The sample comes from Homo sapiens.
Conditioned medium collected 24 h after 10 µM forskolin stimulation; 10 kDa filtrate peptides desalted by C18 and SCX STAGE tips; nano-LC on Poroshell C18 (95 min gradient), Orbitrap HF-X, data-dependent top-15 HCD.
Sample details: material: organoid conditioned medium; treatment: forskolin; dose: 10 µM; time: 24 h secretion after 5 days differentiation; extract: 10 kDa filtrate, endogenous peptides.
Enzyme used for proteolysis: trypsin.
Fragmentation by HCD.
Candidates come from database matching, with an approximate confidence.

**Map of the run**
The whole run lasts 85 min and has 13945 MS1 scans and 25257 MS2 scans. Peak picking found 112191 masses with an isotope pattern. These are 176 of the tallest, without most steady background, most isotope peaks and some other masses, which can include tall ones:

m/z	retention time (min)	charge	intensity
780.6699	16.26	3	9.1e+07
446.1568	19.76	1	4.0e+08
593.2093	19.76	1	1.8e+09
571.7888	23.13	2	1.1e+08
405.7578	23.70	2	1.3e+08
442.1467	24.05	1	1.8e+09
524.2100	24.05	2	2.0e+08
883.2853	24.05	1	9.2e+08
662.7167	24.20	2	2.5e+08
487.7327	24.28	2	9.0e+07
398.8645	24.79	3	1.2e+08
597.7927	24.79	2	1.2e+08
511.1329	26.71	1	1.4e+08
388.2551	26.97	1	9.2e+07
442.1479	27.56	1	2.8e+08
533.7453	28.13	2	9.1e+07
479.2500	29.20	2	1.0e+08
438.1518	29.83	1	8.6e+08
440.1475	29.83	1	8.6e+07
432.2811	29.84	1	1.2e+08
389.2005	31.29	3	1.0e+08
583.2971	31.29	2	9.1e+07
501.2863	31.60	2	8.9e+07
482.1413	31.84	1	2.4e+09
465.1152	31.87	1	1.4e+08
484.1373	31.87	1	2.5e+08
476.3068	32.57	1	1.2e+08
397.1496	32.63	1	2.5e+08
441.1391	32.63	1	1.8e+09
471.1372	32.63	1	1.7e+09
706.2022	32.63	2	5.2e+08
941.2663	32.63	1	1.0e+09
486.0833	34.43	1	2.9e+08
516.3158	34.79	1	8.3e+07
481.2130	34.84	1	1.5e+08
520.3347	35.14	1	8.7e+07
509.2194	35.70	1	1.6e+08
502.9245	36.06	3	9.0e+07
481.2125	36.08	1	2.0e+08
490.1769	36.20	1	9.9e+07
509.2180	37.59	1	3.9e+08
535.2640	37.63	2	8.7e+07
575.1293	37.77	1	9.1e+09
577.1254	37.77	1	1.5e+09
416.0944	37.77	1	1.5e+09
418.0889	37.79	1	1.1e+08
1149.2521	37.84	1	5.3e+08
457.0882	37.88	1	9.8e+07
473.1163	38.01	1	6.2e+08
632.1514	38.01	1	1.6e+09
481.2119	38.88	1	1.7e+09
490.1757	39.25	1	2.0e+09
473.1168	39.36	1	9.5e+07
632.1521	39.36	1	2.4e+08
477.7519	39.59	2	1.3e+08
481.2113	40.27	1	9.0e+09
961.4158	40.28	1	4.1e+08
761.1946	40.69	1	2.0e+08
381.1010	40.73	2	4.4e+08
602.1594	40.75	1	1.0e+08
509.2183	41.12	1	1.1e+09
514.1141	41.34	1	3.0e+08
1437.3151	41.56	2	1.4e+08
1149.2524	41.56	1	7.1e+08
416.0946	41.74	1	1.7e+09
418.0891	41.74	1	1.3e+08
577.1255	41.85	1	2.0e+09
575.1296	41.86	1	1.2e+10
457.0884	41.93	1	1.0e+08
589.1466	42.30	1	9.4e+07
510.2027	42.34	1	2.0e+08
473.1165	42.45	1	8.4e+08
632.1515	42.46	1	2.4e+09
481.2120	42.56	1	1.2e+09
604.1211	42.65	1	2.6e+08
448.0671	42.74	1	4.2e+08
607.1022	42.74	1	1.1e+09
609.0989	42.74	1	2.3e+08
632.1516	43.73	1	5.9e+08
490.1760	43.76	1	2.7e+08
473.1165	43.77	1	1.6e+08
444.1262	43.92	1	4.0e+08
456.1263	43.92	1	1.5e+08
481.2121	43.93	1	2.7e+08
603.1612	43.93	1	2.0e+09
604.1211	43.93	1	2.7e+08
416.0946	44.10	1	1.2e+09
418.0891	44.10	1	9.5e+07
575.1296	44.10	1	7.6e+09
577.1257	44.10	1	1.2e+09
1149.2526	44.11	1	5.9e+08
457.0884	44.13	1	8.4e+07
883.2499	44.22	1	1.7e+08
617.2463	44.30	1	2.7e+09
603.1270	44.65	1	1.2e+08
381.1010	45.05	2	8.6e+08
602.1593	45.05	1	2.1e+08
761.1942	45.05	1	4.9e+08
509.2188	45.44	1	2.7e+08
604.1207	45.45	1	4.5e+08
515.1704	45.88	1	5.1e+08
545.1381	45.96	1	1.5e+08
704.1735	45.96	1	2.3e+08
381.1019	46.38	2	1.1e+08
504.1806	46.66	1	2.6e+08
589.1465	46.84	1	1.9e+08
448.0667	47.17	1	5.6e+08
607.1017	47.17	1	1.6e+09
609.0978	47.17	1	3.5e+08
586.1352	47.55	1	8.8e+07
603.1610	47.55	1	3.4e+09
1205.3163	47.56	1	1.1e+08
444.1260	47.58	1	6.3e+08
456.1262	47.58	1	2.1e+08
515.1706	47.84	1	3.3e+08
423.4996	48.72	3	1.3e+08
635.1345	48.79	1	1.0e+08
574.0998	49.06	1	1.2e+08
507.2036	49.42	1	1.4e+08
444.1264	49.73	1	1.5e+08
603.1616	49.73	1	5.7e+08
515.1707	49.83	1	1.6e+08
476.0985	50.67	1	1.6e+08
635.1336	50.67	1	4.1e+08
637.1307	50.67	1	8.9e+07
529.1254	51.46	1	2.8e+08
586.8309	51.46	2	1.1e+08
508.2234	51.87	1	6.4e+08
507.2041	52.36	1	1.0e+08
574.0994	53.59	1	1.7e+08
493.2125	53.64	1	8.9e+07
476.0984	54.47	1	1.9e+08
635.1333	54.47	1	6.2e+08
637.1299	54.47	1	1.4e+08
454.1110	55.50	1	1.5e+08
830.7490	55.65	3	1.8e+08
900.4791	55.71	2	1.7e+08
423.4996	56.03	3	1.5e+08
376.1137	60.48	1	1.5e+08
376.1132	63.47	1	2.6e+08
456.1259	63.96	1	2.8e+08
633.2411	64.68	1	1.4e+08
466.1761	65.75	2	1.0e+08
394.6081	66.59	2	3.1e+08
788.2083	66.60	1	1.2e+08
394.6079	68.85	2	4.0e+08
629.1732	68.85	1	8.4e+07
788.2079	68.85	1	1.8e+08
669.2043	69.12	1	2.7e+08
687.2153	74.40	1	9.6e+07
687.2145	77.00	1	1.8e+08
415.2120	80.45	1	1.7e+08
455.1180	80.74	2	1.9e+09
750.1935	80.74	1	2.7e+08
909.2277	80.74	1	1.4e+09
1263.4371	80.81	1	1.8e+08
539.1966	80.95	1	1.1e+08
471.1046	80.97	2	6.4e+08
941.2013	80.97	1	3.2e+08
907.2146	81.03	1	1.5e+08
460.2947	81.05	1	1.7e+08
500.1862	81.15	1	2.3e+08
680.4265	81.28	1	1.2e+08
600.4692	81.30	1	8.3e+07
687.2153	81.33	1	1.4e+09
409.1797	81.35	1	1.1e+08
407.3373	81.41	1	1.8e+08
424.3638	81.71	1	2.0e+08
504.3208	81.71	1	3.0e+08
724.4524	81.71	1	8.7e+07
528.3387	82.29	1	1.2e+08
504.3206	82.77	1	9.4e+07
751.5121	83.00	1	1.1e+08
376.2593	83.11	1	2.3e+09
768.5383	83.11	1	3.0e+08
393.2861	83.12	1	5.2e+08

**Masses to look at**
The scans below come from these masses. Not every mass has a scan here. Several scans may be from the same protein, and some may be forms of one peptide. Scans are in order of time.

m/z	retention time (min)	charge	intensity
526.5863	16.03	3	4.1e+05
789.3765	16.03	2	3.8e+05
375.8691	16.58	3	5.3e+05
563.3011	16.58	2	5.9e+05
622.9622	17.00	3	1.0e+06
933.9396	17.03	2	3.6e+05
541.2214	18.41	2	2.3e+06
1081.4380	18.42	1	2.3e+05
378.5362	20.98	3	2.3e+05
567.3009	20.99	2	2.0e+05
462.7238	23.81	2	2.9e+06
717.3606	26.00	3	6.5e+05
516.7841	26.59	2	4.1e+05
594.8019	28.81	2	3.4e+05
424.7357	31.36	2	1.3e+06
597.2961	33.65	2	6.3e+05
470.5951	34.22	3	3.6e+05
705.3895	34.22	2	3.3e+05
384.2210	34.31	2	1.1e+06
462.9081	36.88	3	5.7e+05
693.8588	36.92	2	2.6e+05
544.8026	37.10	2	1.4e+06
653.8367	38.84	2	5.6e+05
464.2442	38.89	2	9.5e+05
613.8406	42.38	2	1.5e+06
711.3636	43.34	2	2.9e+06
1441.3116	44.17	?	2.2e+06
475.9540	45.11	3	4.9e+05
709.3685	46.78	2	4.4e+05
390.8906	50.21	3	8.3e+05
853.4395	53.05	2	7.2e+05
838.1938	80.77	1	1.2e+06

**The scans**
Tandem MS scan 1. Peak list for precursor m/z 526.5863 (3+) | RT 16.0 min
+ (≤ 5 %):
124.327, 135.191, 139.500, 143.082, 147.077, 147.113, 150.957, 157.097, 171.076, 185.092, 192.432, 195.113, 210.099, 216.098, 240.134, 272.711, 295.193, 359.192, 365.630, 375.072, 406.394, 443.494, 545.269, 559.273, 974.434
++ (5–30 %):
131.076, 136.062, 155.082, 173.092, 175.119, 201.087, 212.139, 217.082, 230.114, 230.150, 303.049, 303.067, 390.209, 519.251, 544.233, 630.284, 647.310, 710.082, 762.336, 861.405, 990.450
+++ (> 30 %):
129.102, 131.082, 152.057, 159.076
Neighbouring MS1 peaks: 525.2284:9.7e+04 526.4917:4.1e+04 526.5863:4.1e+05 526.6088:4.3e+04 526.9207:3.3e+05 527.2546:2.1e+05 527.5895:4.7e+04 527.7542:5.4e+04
Best candidate: SAAETKEVDQESQR (0.99)
Explained peaks: a2 (131.082), internal-AA (143.082), b2 (159.076), internal-AE-28 (173.092), y1 (175.119), internal-AE (201.087), internal-TK-18 (212.139), internal-SQ (216.098), internal-ES (217.082), b3 (230.114), internal-TK (230.150), internal-ETK (359.192), y3 (390.209), y4 (519.251), y5-17 (630.284), y5 (647.310), y6 (762.336), y7 (861.405), y8 (990.450)

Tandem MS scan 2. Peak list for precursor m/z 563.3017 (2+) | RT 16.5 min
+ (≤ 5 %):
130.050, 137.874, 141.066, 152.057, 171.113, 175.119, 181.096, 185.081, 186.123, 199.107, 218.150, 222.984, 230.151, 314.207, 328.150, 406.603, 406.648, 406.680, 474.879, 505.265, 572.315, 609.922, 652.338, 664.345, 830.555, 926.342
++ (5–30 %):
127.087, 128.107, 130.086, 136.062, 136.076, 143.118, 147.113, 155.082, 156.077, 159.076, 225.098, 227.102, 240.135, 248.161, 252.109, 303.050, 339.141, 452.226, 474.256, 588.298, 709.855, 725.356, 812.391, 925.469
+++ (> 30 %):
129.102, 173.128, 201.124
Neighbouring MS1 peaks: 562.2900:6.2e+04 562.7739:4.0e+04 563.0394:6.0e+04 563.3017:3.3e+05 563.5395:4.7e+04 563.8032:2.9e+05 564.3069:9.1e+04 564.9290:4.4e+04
Best candidate: TVISHNPETK (0.99)
Explained peaks: y1-18 (129.102), y1-17 (130.086), y1 (147.113), a2 (173.128), internal-PE-28 (199.107), b2 (201.124), internal-SH (225.098), internal-PE (227.102), y2-18 (230.151), y2 (248.161), internal-HN (252.109), b3 (314.207), internal-PET (328.150), internal-SHN (339.141), internal-ISHN (452.226), y4 (474.256), y5 (588.298), b6 (652.338), y6 (725.356), y7 (812.391), y8 (925.469)

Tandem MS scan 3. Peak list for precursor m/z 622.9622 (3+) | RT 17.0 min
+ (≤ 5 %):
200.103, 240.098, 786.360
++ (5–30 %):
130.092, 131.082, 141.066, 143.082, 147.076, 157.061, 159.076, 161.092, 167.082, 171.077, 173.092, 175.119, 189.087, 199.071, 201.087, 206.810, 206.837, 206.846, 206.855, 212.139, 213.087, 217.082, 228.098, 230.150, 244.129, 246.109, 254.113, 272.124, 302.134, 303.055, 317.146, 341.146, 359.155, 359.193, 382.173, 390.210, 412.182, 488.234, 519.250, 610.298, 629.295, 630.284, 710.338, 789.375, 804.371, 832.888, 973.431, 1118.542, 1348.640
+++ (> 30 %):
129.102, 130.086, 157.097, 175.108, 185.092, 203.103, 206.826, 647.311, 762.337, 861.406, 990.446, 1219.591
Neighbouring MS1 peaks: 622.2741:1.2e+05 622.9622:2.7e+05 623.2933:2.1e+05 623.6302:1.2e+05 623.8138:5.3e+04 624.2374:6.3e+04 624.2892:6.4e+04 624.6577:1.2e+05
Compared with scan 1, the neutral mass is about 289.13 Da heavier. The peaks in common include that scan's y1, y3, y5, y6, y7 and y8.
Best candidate: TTSSAAETKEVDQESQR (0.99)
Explained peaks: internal-SA-28 (131.082), internal-SA-18 (141.066), internal-AA (143.082), internal-SA (159.076), internal-TS-28 (161.092), internal-TS-18 (171.077), internal-AE-28 (173.092), a2 (175.108), y1 (175.119), b2-18 (185.092), internal-TS (189.087), internal-ES-18 (199.071), internal-AE (201.087), b2 (203.103), internal-TK-18 (212.139), internal-ES (217.082), internal-SSA-18 (228.098), internal-TK (230.150), internal-SSA (246.109), b3-18 (272.124), internal-AET (302.134), internal-SSAA (317.146), b4-18 (359.155), internal-ETK (359.193), y3 (390.210), internal-ETKE (488.234), y10(2+) (610.298), y5-18 (629.295), y5 (647.311), y12(2+) (710.338), y6 (762.337), y14(2+) (789.375), y15(2+) (832.888), y7 (861.406), y8-17 (973.431), y8 (990.446), y9 (1118.542), y10 (1219.591)

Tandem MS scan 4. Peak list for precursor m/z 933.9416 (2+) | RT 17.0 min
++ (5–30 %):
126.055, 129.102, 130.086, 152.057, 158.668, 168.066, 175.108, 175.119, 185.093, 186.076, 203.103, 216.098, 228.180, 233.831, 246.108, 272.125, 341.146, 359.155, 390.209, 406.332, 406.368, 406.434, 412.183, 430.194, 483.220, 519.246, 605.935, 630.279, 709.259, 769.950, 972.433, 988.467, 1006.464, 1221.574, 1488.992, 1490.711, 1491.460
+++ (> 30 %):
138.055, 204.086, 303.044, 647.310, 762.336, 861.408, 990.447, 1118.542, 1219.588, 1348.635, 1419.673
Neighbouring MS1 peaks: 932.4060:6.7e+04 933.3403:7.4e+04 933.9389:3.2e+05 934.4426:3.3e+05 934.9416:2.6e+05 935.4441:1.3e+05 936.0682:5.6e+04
Same neutral mass as scan 3, in a different charge state and at about the same time. The peaks in common include that scan's y1, y3, y5, y6, y7, y8, y9 and y10.
Best candidate: TTSSAAETKEVDQESQR (0.99)
Explained peaks: a2 (175.108), y1 (175.119), b2-18 (185.093), b2 (203.103), internal-SQ (216.098), internal-SSA (246.108), b3-18 (272.125), b4-18 (359.155), y3 (390.209), b5-18 (430.194), b6 (519.246), b7-18 (630.279), y5 (647.310), y6 (762.336), y7 (861.408), y8-18 (972.433), b10-18 (988.467), y8 (990.447), b10 (1006.464), y9 (1118.542), y10 (1219.588), b13 (1348.635), y12 (1419.673), y13 (1490.711)

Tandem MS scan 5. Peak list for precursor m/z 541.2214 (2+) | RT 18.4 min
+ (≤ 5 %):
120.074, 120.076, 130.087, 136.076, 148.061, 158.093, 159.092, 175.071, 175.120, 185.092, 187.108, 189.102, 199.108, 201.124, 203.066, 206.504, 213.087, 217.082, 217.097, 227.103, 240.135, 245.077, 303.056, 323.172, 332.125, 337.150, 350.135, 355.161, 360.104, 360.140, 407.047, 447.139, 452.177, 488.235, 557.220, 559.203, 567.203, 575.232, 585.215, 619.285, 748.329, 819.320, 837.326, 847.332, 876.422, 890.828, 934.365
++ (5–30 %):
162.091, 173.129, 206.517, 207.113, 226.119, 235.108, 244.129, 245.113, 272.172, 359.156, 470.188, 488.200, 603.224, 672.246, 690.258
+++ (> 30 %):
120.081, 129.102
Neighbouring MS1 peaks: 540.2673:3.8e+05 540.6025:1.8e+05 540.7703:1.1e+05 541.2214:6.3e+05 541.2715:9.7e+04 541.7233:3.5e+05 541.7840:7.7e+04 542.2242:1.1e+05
Best candidate: FSDEDKDPE (0.90)
Explained peaks: imm. F (120.081), y1 (148.061), internal-SD-28 (175.071), internal-DP-28 (185.092), internal-SD (203.066), a2 (207.113), internal-DP (213.087), internal-DE-28 (217.082), b2-18 (217.097), y2-18 (227.103), b2 (235.108), internal-DK (244.129), internal-DE (245.077), y2 (245.113), b3-18 (332.125), b3 (350.135), internal-DKD (359.156), internal-DED (360.104), y3 (360.140), internal-SDED (447.139), internal-DEDK (488.200), y4 (488.235), b7-18 (819.320), b7 (837.326), y7 (847.332)

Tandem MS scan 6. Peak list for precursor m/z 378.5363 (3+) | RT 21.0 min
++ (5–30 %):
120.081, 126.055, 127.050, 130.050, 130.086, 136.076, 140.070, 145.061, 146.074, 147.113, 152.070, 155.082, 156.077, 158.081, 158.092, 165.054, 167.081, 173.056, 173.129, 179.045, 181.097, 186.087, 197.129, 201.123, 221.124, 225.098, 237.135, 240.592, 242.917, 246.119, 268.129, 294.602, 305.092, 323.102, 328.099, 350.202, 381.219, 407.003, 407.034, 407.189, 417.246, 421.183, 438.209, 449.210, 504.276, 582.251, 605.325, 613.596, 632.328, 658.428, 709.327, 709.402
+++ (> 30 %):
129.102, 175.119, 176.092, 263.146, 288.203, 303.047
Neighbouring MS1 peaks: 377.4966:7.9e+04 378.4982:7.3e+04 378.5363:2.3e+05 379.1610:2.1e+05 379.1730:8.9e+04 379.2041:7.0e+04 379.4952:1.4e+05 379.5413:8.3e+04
Best candidate: DGSIRTSELR (0.99)
Explained peaks: a2 (145.061), y1-17 (158.092), b2 (173.056), y1 (175.119), y2 (288.203), y6(2+) (381.219), y3 (417.246), y4 (504.276), y5 (605.325)

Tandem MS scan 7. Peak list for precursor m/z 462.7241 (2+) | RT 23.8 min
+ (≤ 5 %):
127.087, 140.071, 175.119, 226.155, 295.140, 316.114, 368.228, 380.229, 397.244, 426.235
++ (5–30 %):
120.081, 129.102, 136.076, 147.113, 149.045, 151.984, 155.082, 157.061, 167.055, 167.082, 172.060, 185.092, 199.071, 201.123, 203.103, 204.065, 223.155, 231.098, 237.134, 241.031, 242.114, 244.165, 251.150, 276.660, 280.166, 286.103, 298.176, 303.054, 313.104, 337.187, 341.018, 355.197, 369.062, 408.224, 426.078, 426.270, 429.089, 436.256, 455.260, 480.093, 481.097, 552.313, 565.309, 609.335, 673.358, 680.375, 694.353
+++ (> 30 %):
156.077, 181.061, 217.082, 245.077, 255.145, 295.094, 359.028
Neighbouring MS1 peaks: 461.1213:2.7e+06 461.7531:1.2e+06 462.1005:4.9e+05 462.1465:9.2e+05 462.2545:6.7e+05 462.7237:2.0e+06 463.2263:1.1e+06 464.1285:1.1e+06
Best candidate: TEEYNLR (0.25)
Explained peaks: imm. Y (136.076), y1 (175.119), a2 (203.103), b2 (231.098), y4 (565.309), y5 (694.353)

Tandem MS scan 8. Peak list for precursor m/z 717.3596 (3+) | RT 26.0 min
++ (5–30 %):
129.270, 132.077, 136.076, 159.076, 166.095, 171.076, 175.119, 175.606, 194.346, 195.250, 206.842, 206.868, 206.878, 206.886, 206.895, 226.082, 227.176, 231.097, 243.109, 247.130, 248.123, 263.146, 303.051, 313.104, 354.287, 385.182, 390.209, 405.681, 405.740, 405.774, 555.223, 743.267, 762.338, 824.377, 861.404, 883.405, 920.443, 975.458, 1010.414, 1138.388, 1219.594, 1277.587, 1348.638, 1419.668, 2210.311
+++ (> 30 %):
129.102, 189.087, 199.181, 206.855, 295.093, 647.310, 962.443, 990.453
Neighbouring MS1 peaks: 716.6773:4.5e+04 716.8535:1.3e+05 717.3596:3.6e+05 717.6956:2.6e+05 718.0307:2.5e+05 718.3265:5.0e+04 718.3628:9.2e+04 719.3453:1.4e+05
Against scan 4, this peptide measures about 283.19 Da heavier. The peaks in common include scan 4's y1, y3, y5, y6, y7, y8, y10 and y12.
Best candidate: LLGTTSSAAETKEVDQESQR (0.99)
Explained peaks: y1 (175.119), a2 (199.181), b2 (227.176), y3 (390.209), y5 (647.310), y6 (762.338), y15-17(2+) (824.377), y7 (861.404), y16(2+) (883.405), y18(2+) (962.443), y8 (990.453), y10 (1219.594), y11 (1348.638), y12 (1419.668)

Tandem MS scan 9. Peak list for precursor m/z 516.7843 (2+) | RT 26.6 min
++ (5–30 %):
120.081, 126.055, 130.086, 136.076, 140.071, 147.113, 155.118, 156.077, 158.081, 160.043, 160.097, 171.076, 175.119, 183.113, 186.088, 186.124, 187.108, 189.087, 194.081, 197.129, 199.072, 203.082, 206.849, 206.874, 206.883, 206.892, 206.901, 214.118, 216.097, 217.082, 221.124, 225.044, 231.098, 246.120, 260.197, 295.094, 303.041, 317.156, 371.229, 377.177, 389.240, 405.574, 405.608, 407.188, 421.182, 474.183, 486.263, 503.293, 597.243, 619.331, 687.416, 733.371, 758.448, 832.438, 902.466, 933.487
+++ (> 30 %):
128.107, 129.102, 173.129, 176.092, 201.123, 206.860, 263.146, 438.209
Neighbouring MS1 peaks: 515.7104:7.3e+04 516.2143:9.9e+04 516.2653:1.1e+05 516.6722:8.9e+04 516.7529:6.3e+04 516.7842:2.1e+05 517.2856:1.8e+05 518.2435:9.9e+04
Best candidate: VTVNTEELK (0.99)
Explained peaks: y1-18 (129.102), y1-17 (130.086), y1 (147.113), a2 (173.129), b2-18 (183.113), b2 (201.123), y2 (260.197), y3-18 (371.229), y3 (389.240), y5 (619.331), y6 (733.371), y7 (832.438), y8 (933.487)

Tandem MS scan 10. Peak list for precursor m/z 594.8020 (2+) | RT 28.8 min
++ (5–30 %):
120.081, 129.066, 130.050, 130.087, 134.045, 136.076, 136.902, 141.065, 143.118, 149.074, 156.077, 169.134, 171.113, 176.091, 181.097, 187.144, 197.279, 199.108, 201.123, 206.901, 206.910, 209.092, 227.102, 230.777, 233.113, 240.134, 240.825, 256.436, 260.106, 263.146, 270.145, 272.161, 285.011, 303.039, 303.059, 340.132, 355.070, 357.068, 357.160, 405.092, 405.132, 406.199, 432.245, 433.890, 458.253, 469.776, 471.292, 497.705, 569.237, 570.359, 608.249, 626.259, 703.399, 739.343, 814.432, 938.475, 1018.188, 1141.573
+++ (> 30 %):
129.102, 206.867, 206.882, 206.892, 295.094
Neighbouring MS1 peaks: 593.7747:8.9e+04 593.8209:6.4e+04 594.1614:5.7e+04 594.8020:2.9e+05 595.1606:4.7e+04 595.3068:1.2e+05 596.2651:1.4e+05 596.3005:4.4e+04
Best candidate: EPMQTGIKAVD (0.99)
Explained peaks: y1 (134.045), a2 (199.108), b2-18 (209.092), b2 (227.102), y2 (233.113), b3-18 (340.132), y4 (432.245), b5-18 (569.237), b6-18 (626.259), y7 (703.399), b7-18 (739.343), y8-17 (814.432), b9-18 (938.475)

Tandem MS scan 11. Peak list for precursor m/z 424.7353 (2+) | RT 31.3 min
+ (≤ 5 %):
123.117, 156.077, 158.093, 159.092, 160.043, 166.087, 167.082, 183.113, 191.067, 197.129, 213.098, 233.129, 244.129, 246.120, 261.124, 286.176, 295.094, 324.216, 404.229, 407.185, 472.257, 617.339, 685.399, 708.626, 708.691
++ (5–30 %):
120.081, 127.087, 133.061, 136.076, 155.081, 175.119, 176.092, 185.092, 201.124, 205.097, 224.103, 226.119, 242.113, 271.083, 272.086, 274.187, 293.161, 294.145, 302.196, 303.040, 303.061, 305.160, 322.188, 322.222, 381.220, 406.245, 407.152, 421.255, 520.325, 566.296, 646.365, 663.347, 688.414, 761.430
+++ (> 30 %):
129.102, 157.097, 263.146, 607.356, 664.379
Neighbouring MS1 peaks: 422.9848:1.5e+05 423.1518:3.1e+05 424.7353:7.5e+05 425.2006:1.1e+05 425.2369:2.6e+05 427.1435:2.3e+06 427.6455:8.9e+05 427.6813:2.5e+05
Best candidate: SPGSVVFR (0.99)
Explained peaks: imm. F (120.081), internal-PG-28 (127.087), internal-PG (155.081), a2 (157.097), y1-17 (158.093), b2-18 (167.082), y1 (175.119), b2 (185.092), b3-18 (224.103), internal-GSV-18 (226.119), b3 (242.113), internal-GSV (244.129), internal-SVV (286.176), y2-17 (305.160), y2 (322.188), y7(2+) (381.220), y3-17 (404.229), y3 (421.255), y4 (520.325), y5 (607.356), y6-18 (646.365), y6 (664.379), y7 (761.430)

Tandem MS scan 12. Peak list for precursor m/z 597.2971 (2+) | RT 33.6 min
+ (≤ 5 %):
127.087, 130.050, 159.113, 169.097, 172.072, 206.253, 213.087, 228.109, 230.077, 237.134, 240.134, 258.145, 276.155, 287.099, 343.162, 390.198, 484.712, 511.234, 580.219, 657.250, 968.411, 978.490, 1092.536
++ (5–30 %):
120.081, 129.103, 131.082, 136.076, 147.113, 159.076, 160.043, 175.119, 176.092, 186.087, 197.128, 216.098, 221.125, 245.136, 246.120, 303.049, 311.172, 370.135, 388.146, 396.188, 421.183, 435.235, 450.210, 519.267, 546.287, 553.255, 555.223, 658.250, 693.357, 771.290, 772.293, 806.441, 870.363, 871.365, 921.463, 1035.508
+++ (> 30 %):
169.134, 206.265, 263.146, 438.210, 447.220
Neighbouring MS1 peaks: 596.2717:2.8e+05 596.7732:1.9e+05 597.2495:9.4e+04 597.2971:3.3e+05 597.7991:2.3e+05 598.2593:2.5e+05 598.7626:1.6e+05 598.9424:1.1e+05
Best candidate: TGGGDLFVGNEK (0.99)
Explained peaks: imm. F (120.081), y1-18 (129.103), a2 (131.082), y1 (147.113), b2 (159.076), internal-GGG (172.072), b3 (216.098), internal-GGD (230.077), y2-18 (258.145), y2 (276.155), internal-GGGD (287.099), internal-GGDL (343.162), b5-18 (370.135), b5 (388.146), y3 (390.198), y4 (447.220), y5 (546.287), y6 (693.357), y7 (806.441), y8 (921.463), y9 (978.490), y10 (1035.508), y11 (1092.536)

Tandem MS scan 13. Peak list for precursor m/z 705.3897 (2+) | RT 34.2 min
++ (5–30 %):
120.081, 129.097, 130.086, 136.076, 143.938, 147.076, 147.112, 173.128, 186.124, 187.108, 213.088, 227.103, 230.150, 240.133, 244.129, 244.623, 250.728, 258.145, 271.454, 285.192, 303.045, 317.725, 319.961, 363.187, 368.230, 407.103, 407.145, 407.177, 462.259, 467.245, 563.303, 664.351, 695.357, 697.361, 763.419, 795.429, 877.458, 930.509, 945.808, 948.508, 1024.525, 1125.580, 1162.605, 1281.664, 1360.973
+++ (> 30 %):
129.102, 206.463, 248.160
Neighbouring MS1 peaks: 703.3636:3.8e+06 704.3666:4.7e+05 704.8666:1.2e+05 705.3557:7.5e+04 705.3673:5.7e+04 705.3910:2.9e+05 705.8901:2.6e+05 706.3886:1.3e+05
Best candidate: KGVTFNVTTVDTK (0.99)
Explained peaks: imm. F (120.081), y1-18 (129.102), y1-17 (130.086), y1 (147.112), b2 (186.124), y2-18 (230.150), internal-GVT-18 (240.133), y2 (248.160), internal-GVT (258.145), b3 (285.192), y3 (363.187), b4-18 (368.230), y4 (462.259), y5 (563.303), y6 (664.351), y7 (763.419), y8 (877.458), b9-18 (930.509), b9 (948.508), y9 (1024.525), y10 (1125.580), b11 (1162.605), y12 (1281.664)

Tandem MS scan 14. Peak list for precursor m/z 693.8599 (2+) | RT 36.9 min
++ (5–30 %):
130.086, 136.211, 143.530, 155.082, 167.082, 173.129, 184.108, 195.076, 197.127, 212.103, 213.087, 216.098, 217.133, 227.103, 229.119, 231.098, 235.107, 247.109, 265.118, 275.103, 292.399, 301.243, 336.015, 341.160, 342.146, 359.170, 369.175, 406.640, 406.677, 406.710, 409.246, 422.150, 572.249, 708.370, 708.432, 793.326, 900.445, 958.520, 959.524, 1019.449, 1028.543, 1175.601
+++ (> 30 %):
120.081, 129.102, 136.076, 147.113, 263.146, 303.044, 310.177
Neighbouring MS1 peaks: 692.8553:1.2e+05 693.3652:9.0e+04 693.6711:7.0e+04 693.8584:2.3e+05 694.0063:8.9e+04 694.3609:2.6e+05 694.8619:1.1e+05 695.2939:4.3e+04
Best candidate: NPFKEQSFVYK (0.99)
Explained peaks: imm. F (120.081), y1-18 (129.102), y1-17 (130.086), imm. Y (136.076), y1 (147.113), a2 (184.108), b2-17 (195.076), b2 (212.103), y2 (310.177), b3-18 (341.160), b3-17 (342.146), b3 (359.170), y3 (409.246), y7 (900.445), y8 (1028.543), y9 (1175.601)

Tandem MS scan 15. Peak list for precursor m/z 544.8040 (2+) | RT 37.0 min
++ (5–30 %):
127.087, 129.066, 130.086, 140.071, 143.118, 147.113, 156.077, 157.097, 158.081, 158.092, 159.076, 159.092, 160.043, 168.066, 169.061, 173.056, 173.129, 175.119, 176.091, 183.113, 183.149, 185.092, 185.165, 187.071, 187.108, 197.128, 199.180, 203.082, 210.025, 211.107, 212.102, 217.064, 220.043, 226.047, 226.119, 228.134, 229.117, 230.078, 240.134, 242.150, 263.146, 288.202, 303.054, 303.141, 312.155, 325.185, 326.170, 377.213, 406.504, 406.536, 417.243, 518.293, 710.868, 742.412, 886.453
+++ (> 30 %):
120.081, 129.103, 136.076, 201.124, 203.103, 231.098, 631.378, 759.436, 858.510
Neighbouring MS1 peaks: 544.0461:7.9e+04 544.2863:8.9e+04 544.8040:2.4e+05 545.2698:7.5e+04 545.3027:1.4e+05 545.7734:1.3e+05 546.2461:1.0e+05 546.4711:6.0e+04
Best candidate: TEVQLTELR (0.99)
Explained peaks: y1-17 (158.092), y1 (175.119), a2 (203.103), b2 (231.098), y2 (288.202), b3-18 (312.155), y3 (417.243), y4 (518.293), y5 (631.378), y6-17 (742.412), y6 (759.436), y7 (858.510)

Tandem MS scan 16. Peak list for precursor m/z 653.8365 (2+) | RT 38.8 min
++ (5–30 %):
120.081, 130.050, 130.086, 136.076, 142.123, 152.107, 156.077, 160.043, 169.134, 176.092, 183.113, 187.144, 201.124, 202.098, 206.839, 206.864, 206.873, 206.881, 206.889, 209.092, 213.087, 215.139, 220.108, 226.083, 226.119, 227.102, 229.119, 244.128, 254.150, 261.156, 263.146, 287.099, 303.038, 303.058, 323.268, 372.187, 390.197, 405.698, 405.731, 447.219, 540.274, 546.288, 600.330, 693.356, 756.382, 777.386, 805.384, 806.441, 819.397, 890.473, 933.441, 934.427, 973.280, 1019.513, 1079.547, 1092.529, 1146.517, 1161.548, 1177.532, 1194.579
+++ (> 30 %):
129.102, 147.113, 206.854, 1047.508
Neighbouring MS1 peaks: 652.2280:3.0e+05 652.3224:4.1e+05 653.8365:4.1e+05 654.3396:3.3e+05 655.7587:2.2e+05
Compared with scan 12, the neutral mass is about 113.08 Da heavier. Recurring here: that scan's y1, y3, y4, y5, y6, y7 and y11.
Best candidate: LTGGGDLFVGNEK (0.95)
Explained peaks: imm. F (120.081), y1-18 (129.102), y1-17 (130.086), y1 (147.113), a2 (187.144), b2 (215.139), b3-18 (254.150), internal-GGGD (287.099), y3-18 (372.187), y3 (390.197), y4 (447.219), y5 (546.288), y6 (693.356), y7 (806.441), y11 (1092.529)

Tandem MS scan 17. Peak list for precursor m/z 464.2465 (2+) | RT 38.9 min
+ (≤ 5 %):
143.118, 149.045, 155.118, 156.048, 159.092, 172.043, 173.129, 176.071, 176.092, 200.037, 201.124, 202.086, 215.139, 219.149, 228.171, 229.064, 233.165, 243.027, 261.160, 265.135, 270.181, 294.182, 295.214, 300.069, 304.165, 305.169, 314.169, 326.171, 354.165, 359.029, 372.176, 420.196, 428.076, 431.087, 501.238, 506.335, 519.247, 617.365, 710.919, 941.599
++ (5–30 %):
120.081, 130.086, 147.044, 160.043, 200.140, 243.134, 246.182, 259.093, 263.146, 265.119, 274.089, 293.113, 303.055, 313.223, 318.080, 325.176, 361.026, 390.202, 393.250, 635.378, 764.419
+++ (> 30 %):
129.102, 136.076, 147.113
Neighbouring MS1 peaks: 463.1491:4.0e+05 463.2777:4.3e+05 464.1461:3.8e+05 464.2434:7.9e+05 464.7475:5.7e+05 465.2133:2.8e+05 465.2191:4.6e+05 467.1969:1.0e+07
Best candidate: YEEIFVK (0.99)
Explained peaks: imm. F (120.081), y1-18 (129.102), y1-17 (130.086), imm. Y (136.076), y1 (147.113), internal-EI-28 (215.139), y2-18 (228.171), internal-IF-28 (233.165), internal-EI (243.134), y2 (246.182), internal-EE (259.093), internal-IF (261.160), a2 (265.119), b2 (293.113), internal-EEI-18 (354.165), internal-EEI (372.176), internal-EIF (390.202), y3 (393.250), y4 (506.335), internal-EEIF (519.247), y5-18 (617.365), y5 (635.378), y6 (764.419)

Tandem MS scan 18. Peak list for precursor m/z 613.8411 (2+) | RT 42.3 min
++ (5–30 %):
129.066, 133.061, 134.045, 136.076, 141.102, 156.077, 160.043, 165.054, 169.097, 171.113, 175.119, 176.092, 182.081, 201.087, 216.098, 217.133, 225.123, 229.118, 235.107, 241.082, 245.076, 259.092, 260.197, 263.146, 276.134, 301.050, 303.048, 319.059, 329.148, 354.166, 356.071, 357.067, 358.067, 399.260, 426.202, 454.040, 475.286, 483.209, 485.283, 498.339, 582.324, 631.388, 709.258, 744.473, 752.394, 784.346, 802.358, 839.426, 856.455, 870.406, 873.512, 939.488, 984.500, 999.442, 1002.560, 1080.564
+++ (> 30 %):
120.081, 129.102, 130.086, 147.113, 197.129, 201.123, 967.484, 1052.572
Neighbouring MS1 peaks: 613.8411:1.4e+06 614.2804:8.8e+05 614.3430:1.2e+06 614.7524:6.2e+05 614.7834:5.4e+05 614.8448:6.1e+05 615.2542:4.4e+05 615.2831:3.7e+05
Best candidate: [Gln->pyro-Glu]-QIEELRSQIK (0.99)
Explained peaks: y1-18 (129.102), y1-17 (130.086), y1 (147.113), a2 (197.129), b2 (225.123), y2 (260.197), b3 (354.166), y4 (475.286), b4 (483.209), internal-LRSQ (485.283), y5 (631.388), y6 (744.473), b6 (752.394), b7 (839.426), y7 (873.512), a8 (939.488), b8 (967.484), y8 (1002.560), a9 (1052.572), b9 (1080.564)

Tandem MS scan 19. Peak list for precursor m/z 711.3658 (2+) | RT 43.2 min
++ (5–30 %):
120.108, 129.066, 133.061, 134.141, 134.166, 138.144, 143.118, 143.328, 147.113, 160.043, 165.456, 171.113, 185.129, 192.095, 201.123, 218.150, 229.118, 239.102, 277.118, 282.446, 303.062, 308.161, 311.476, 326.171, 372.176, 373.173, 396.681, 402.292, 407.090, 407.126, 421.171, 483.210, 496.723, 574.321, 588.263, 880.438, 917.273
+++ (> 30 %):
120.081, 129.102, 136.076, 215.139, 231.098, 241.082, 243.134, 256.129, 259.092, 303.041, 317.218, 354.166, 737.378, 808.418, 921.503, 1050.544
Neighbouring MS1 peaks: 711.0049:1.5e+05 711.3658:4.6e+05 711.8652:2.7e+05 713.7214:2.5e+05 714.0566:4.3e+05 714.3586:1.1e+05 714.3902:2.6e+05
Best candidate: EEIELAYEQVAK (0.99)
Explained peaks: y1-18 (129.102), imm. Y (136.076), internal-VA-28 (143.118), y1 (147.113), internal-VA (171.113), internal-LA (185.129), y2-17 (201.123), internal-EI-28 (215.139), y2 (218.150), a2 (231.098), b2-18 (241.082), internal-EI (243.134), b2 (259.092), y3 (317.218), b3-18 (354.166), b3 (372.176), internal-YEQ (421.171), b4-18 (483.210), y5 (574.321), y6 (737.378), y7 (808.418), y8 (921.503), y9 (1050.544)

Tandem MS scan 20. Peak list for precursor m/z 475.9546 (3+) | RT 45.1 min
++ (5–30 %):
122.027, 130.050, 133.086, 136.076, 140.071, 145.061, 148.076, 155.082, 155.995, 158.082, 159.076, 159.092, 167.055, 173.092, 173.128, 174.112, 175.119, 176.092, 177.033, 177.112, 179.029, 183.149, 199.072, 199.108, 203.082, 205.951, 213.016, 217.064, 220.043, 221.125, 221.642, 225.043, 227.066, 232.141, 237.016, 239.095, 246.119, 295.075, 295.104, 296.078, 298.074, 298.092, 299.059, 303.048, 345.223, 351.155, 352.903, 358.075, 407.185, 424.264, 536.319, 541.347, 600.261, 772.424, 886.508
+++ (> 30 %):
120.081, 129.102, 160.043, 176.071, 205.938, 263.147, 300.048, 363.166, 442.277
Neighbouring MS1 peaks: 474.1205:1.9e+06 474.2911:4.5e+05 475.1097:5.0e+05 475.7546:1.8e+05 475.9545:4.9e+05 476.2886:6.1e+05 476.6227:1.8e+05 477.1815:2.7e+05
Best candidate: TGIKAVDSLVPIGR (0.99)
Explained peaks: b2 (159.076), y1 (175.119), y4(2+) (221.642), y2 (232.141), y3 (345.223), y4-18 (424.264), y4 (442.277), y5 (541.347), b8 (772.424)

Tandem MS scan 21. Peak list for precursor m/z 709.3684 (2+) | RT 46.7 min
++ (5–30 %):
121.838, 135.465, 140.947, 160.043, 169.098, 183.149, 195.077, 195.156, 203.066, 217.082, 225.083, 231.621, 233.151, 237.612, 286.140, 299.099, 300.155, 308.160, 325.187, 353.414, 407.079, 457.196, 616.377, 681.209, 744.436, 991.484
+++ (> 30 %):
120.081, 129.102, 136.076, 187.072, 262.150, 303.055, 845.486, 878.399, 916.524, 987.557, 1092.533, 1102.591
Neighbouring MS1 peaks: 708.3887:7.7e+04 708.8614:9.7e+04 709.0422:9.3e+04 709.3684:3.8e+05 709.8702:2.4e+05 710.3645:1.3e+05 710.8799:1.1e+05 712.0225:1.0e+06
Best candidate: SDLDAATQQLLSR (0.99)
Explained peaks: b2 (203.066), y2 (262.150), internal-LDA (300.155), y5 (616.377), y6 (744.436), y7 (845.486), y8 (916.524), y9 (987.557), y10 (1102.591)

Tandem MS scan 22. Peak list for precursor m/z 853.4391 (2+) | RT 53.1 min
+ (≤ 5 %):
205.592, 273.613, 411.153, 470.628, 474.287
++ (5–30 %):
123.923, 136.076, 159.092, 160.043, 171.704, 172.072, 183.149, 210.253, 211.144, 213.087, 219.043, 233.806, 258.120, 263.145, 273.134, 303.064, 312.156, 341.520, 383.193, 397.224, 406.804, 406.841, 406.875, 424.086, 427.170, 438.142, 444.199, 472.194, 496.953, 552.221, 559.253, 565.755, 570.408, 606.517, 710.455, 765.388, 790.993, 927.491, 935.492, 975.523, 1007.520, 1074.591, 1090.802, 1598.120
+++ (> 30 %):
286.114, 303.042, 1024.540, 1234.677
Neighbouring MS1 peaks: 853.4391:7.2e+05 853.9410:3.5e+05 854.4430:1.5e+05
Best candidate: NGNWPIPGERIPDVAA (0.90)
Explained peaks: imm. W (159.092), b2 (172.072), internal-PI-28 (183.149), internal-PI (211.144), internal-PD (213.087), a3 (258.120), b3 (286.114), internal-PDV (312.156), internal-PDVA (383.193), internal-WPI (397.224), a4 (444.199), b4 (472.194), b5-17 (552.221), y9 (927.491), y10-17 (1007.520), y10 (1024.540), y12 (1234.677)

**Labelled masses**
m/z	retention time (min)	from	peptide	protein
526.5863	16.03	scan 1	SAAETKEVDQESQR	B3GALT5
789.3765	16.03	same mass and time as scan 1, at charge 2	SAAETKEVDQESQR	B3GALT5
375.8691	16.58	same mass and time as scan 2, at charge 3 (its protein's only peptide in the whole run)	TVISHNPETK	RPL8 (rests on one peptide)
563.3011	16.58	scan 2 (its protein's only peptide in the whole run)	TVISHNPETK	RPL8 (rests on one peptide)
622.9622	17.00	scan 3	TTSSAAETKEVDQESQR	B3GALT5
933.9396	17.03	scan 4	TTSSAAETKEVDQESQR	B3GALT5
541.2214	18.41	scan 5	FSDEDKDPE	SCG5
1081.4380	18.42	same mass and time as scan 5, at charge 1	FSDEDKDPE	SCG5
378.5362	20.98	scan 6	DGSIRTSELR	SDHA
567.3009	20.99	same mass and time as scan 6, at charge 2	DGSIRTSELR	SDHA
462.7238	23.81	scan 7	TEEYNLR (only a guess)	HNRNPA3, if the peptide is right
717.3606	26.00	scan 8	LLGTTSSAAETKEVDQESQR	B3GALT5
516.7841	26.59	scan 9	VTVNTEELK	KRT20 (or a close relative)
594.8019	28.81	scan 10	EPMQTGIKAVD	ATP5F1A
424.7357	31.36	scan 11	SPGSVVFR	ATP6AP2
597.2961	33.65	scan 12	TGGGDLFVGNEK	KRT20 (or a close relative)
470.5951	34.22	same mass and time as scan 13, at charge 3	KGVTFNVTTVDTK	CLIC1
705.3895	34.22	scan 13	KGVTFNVTTVDTK	CLIC1
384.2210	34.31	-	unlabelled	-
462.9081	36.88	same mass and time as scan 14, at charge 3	NPFKEQSFVYK	B3GALT5
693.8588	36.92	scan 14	NPFKEQSFVYK	B3GALT5
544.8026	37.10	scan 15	TEVQLTELR	KRT20 (or a close relative)
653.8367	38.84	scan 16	LTGGGDLFVGNEK	KRT20 (or a close relative)
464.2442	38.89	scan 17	YEEIFVK	TFPI (or a close relative)
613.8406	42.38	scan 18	[Gln->pyro-Glu]-QIEELRSQIK	KRT20 (or a close relative)
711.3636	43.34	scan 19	EEIELAYEQVAK	CLIC1
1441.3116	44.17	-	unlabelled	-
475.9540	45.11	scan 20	TGIKAVDSLVPIGR	ATP5F1A
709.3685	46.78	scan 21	SDLDAATQQLLSR	ATP5F1A
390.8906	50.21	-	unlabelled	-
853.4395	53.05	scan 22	NGNWPIPGERIPDVAA	ATP6AP2
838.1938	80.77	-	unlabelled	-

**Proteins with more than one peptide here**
- Scans 1, 3, 4, 8 and 14: 4 peptides of Beta-1,3-galactosyltransferase 5 (B3GALT5, Q9Y2C3). These scans cover residues 29-39 and 96-115 of its 310 residues.
- Scans 9, 12, 15, 16 and 18: 5 peptides of Keratin, type I cytoskeletal 20 (KRT20, P35900). These scans cover residues 59-71, 123-132, 272-280 and 282-290 of its 424 residues.
- Scans 10, 20 and 21: 3 peptides of ATP synthase F(1) complex subunit alpha, mitochondrial (ATP5F1A, P25705). These scans cover residues 187-204 and 451-463 of its 553 residues.
- Scans 11 and 22: 2 peptides of Renin receptor (ATP6AP2, O75787). These scans cover residues 24-47 of its 350 residues.
- Scans 13 and 19: 2 peptides of Chloride intracellular channel protein 1 (CLIC1, O00299). These scans cover residues 37-49 and 227-238 of its 241 residues.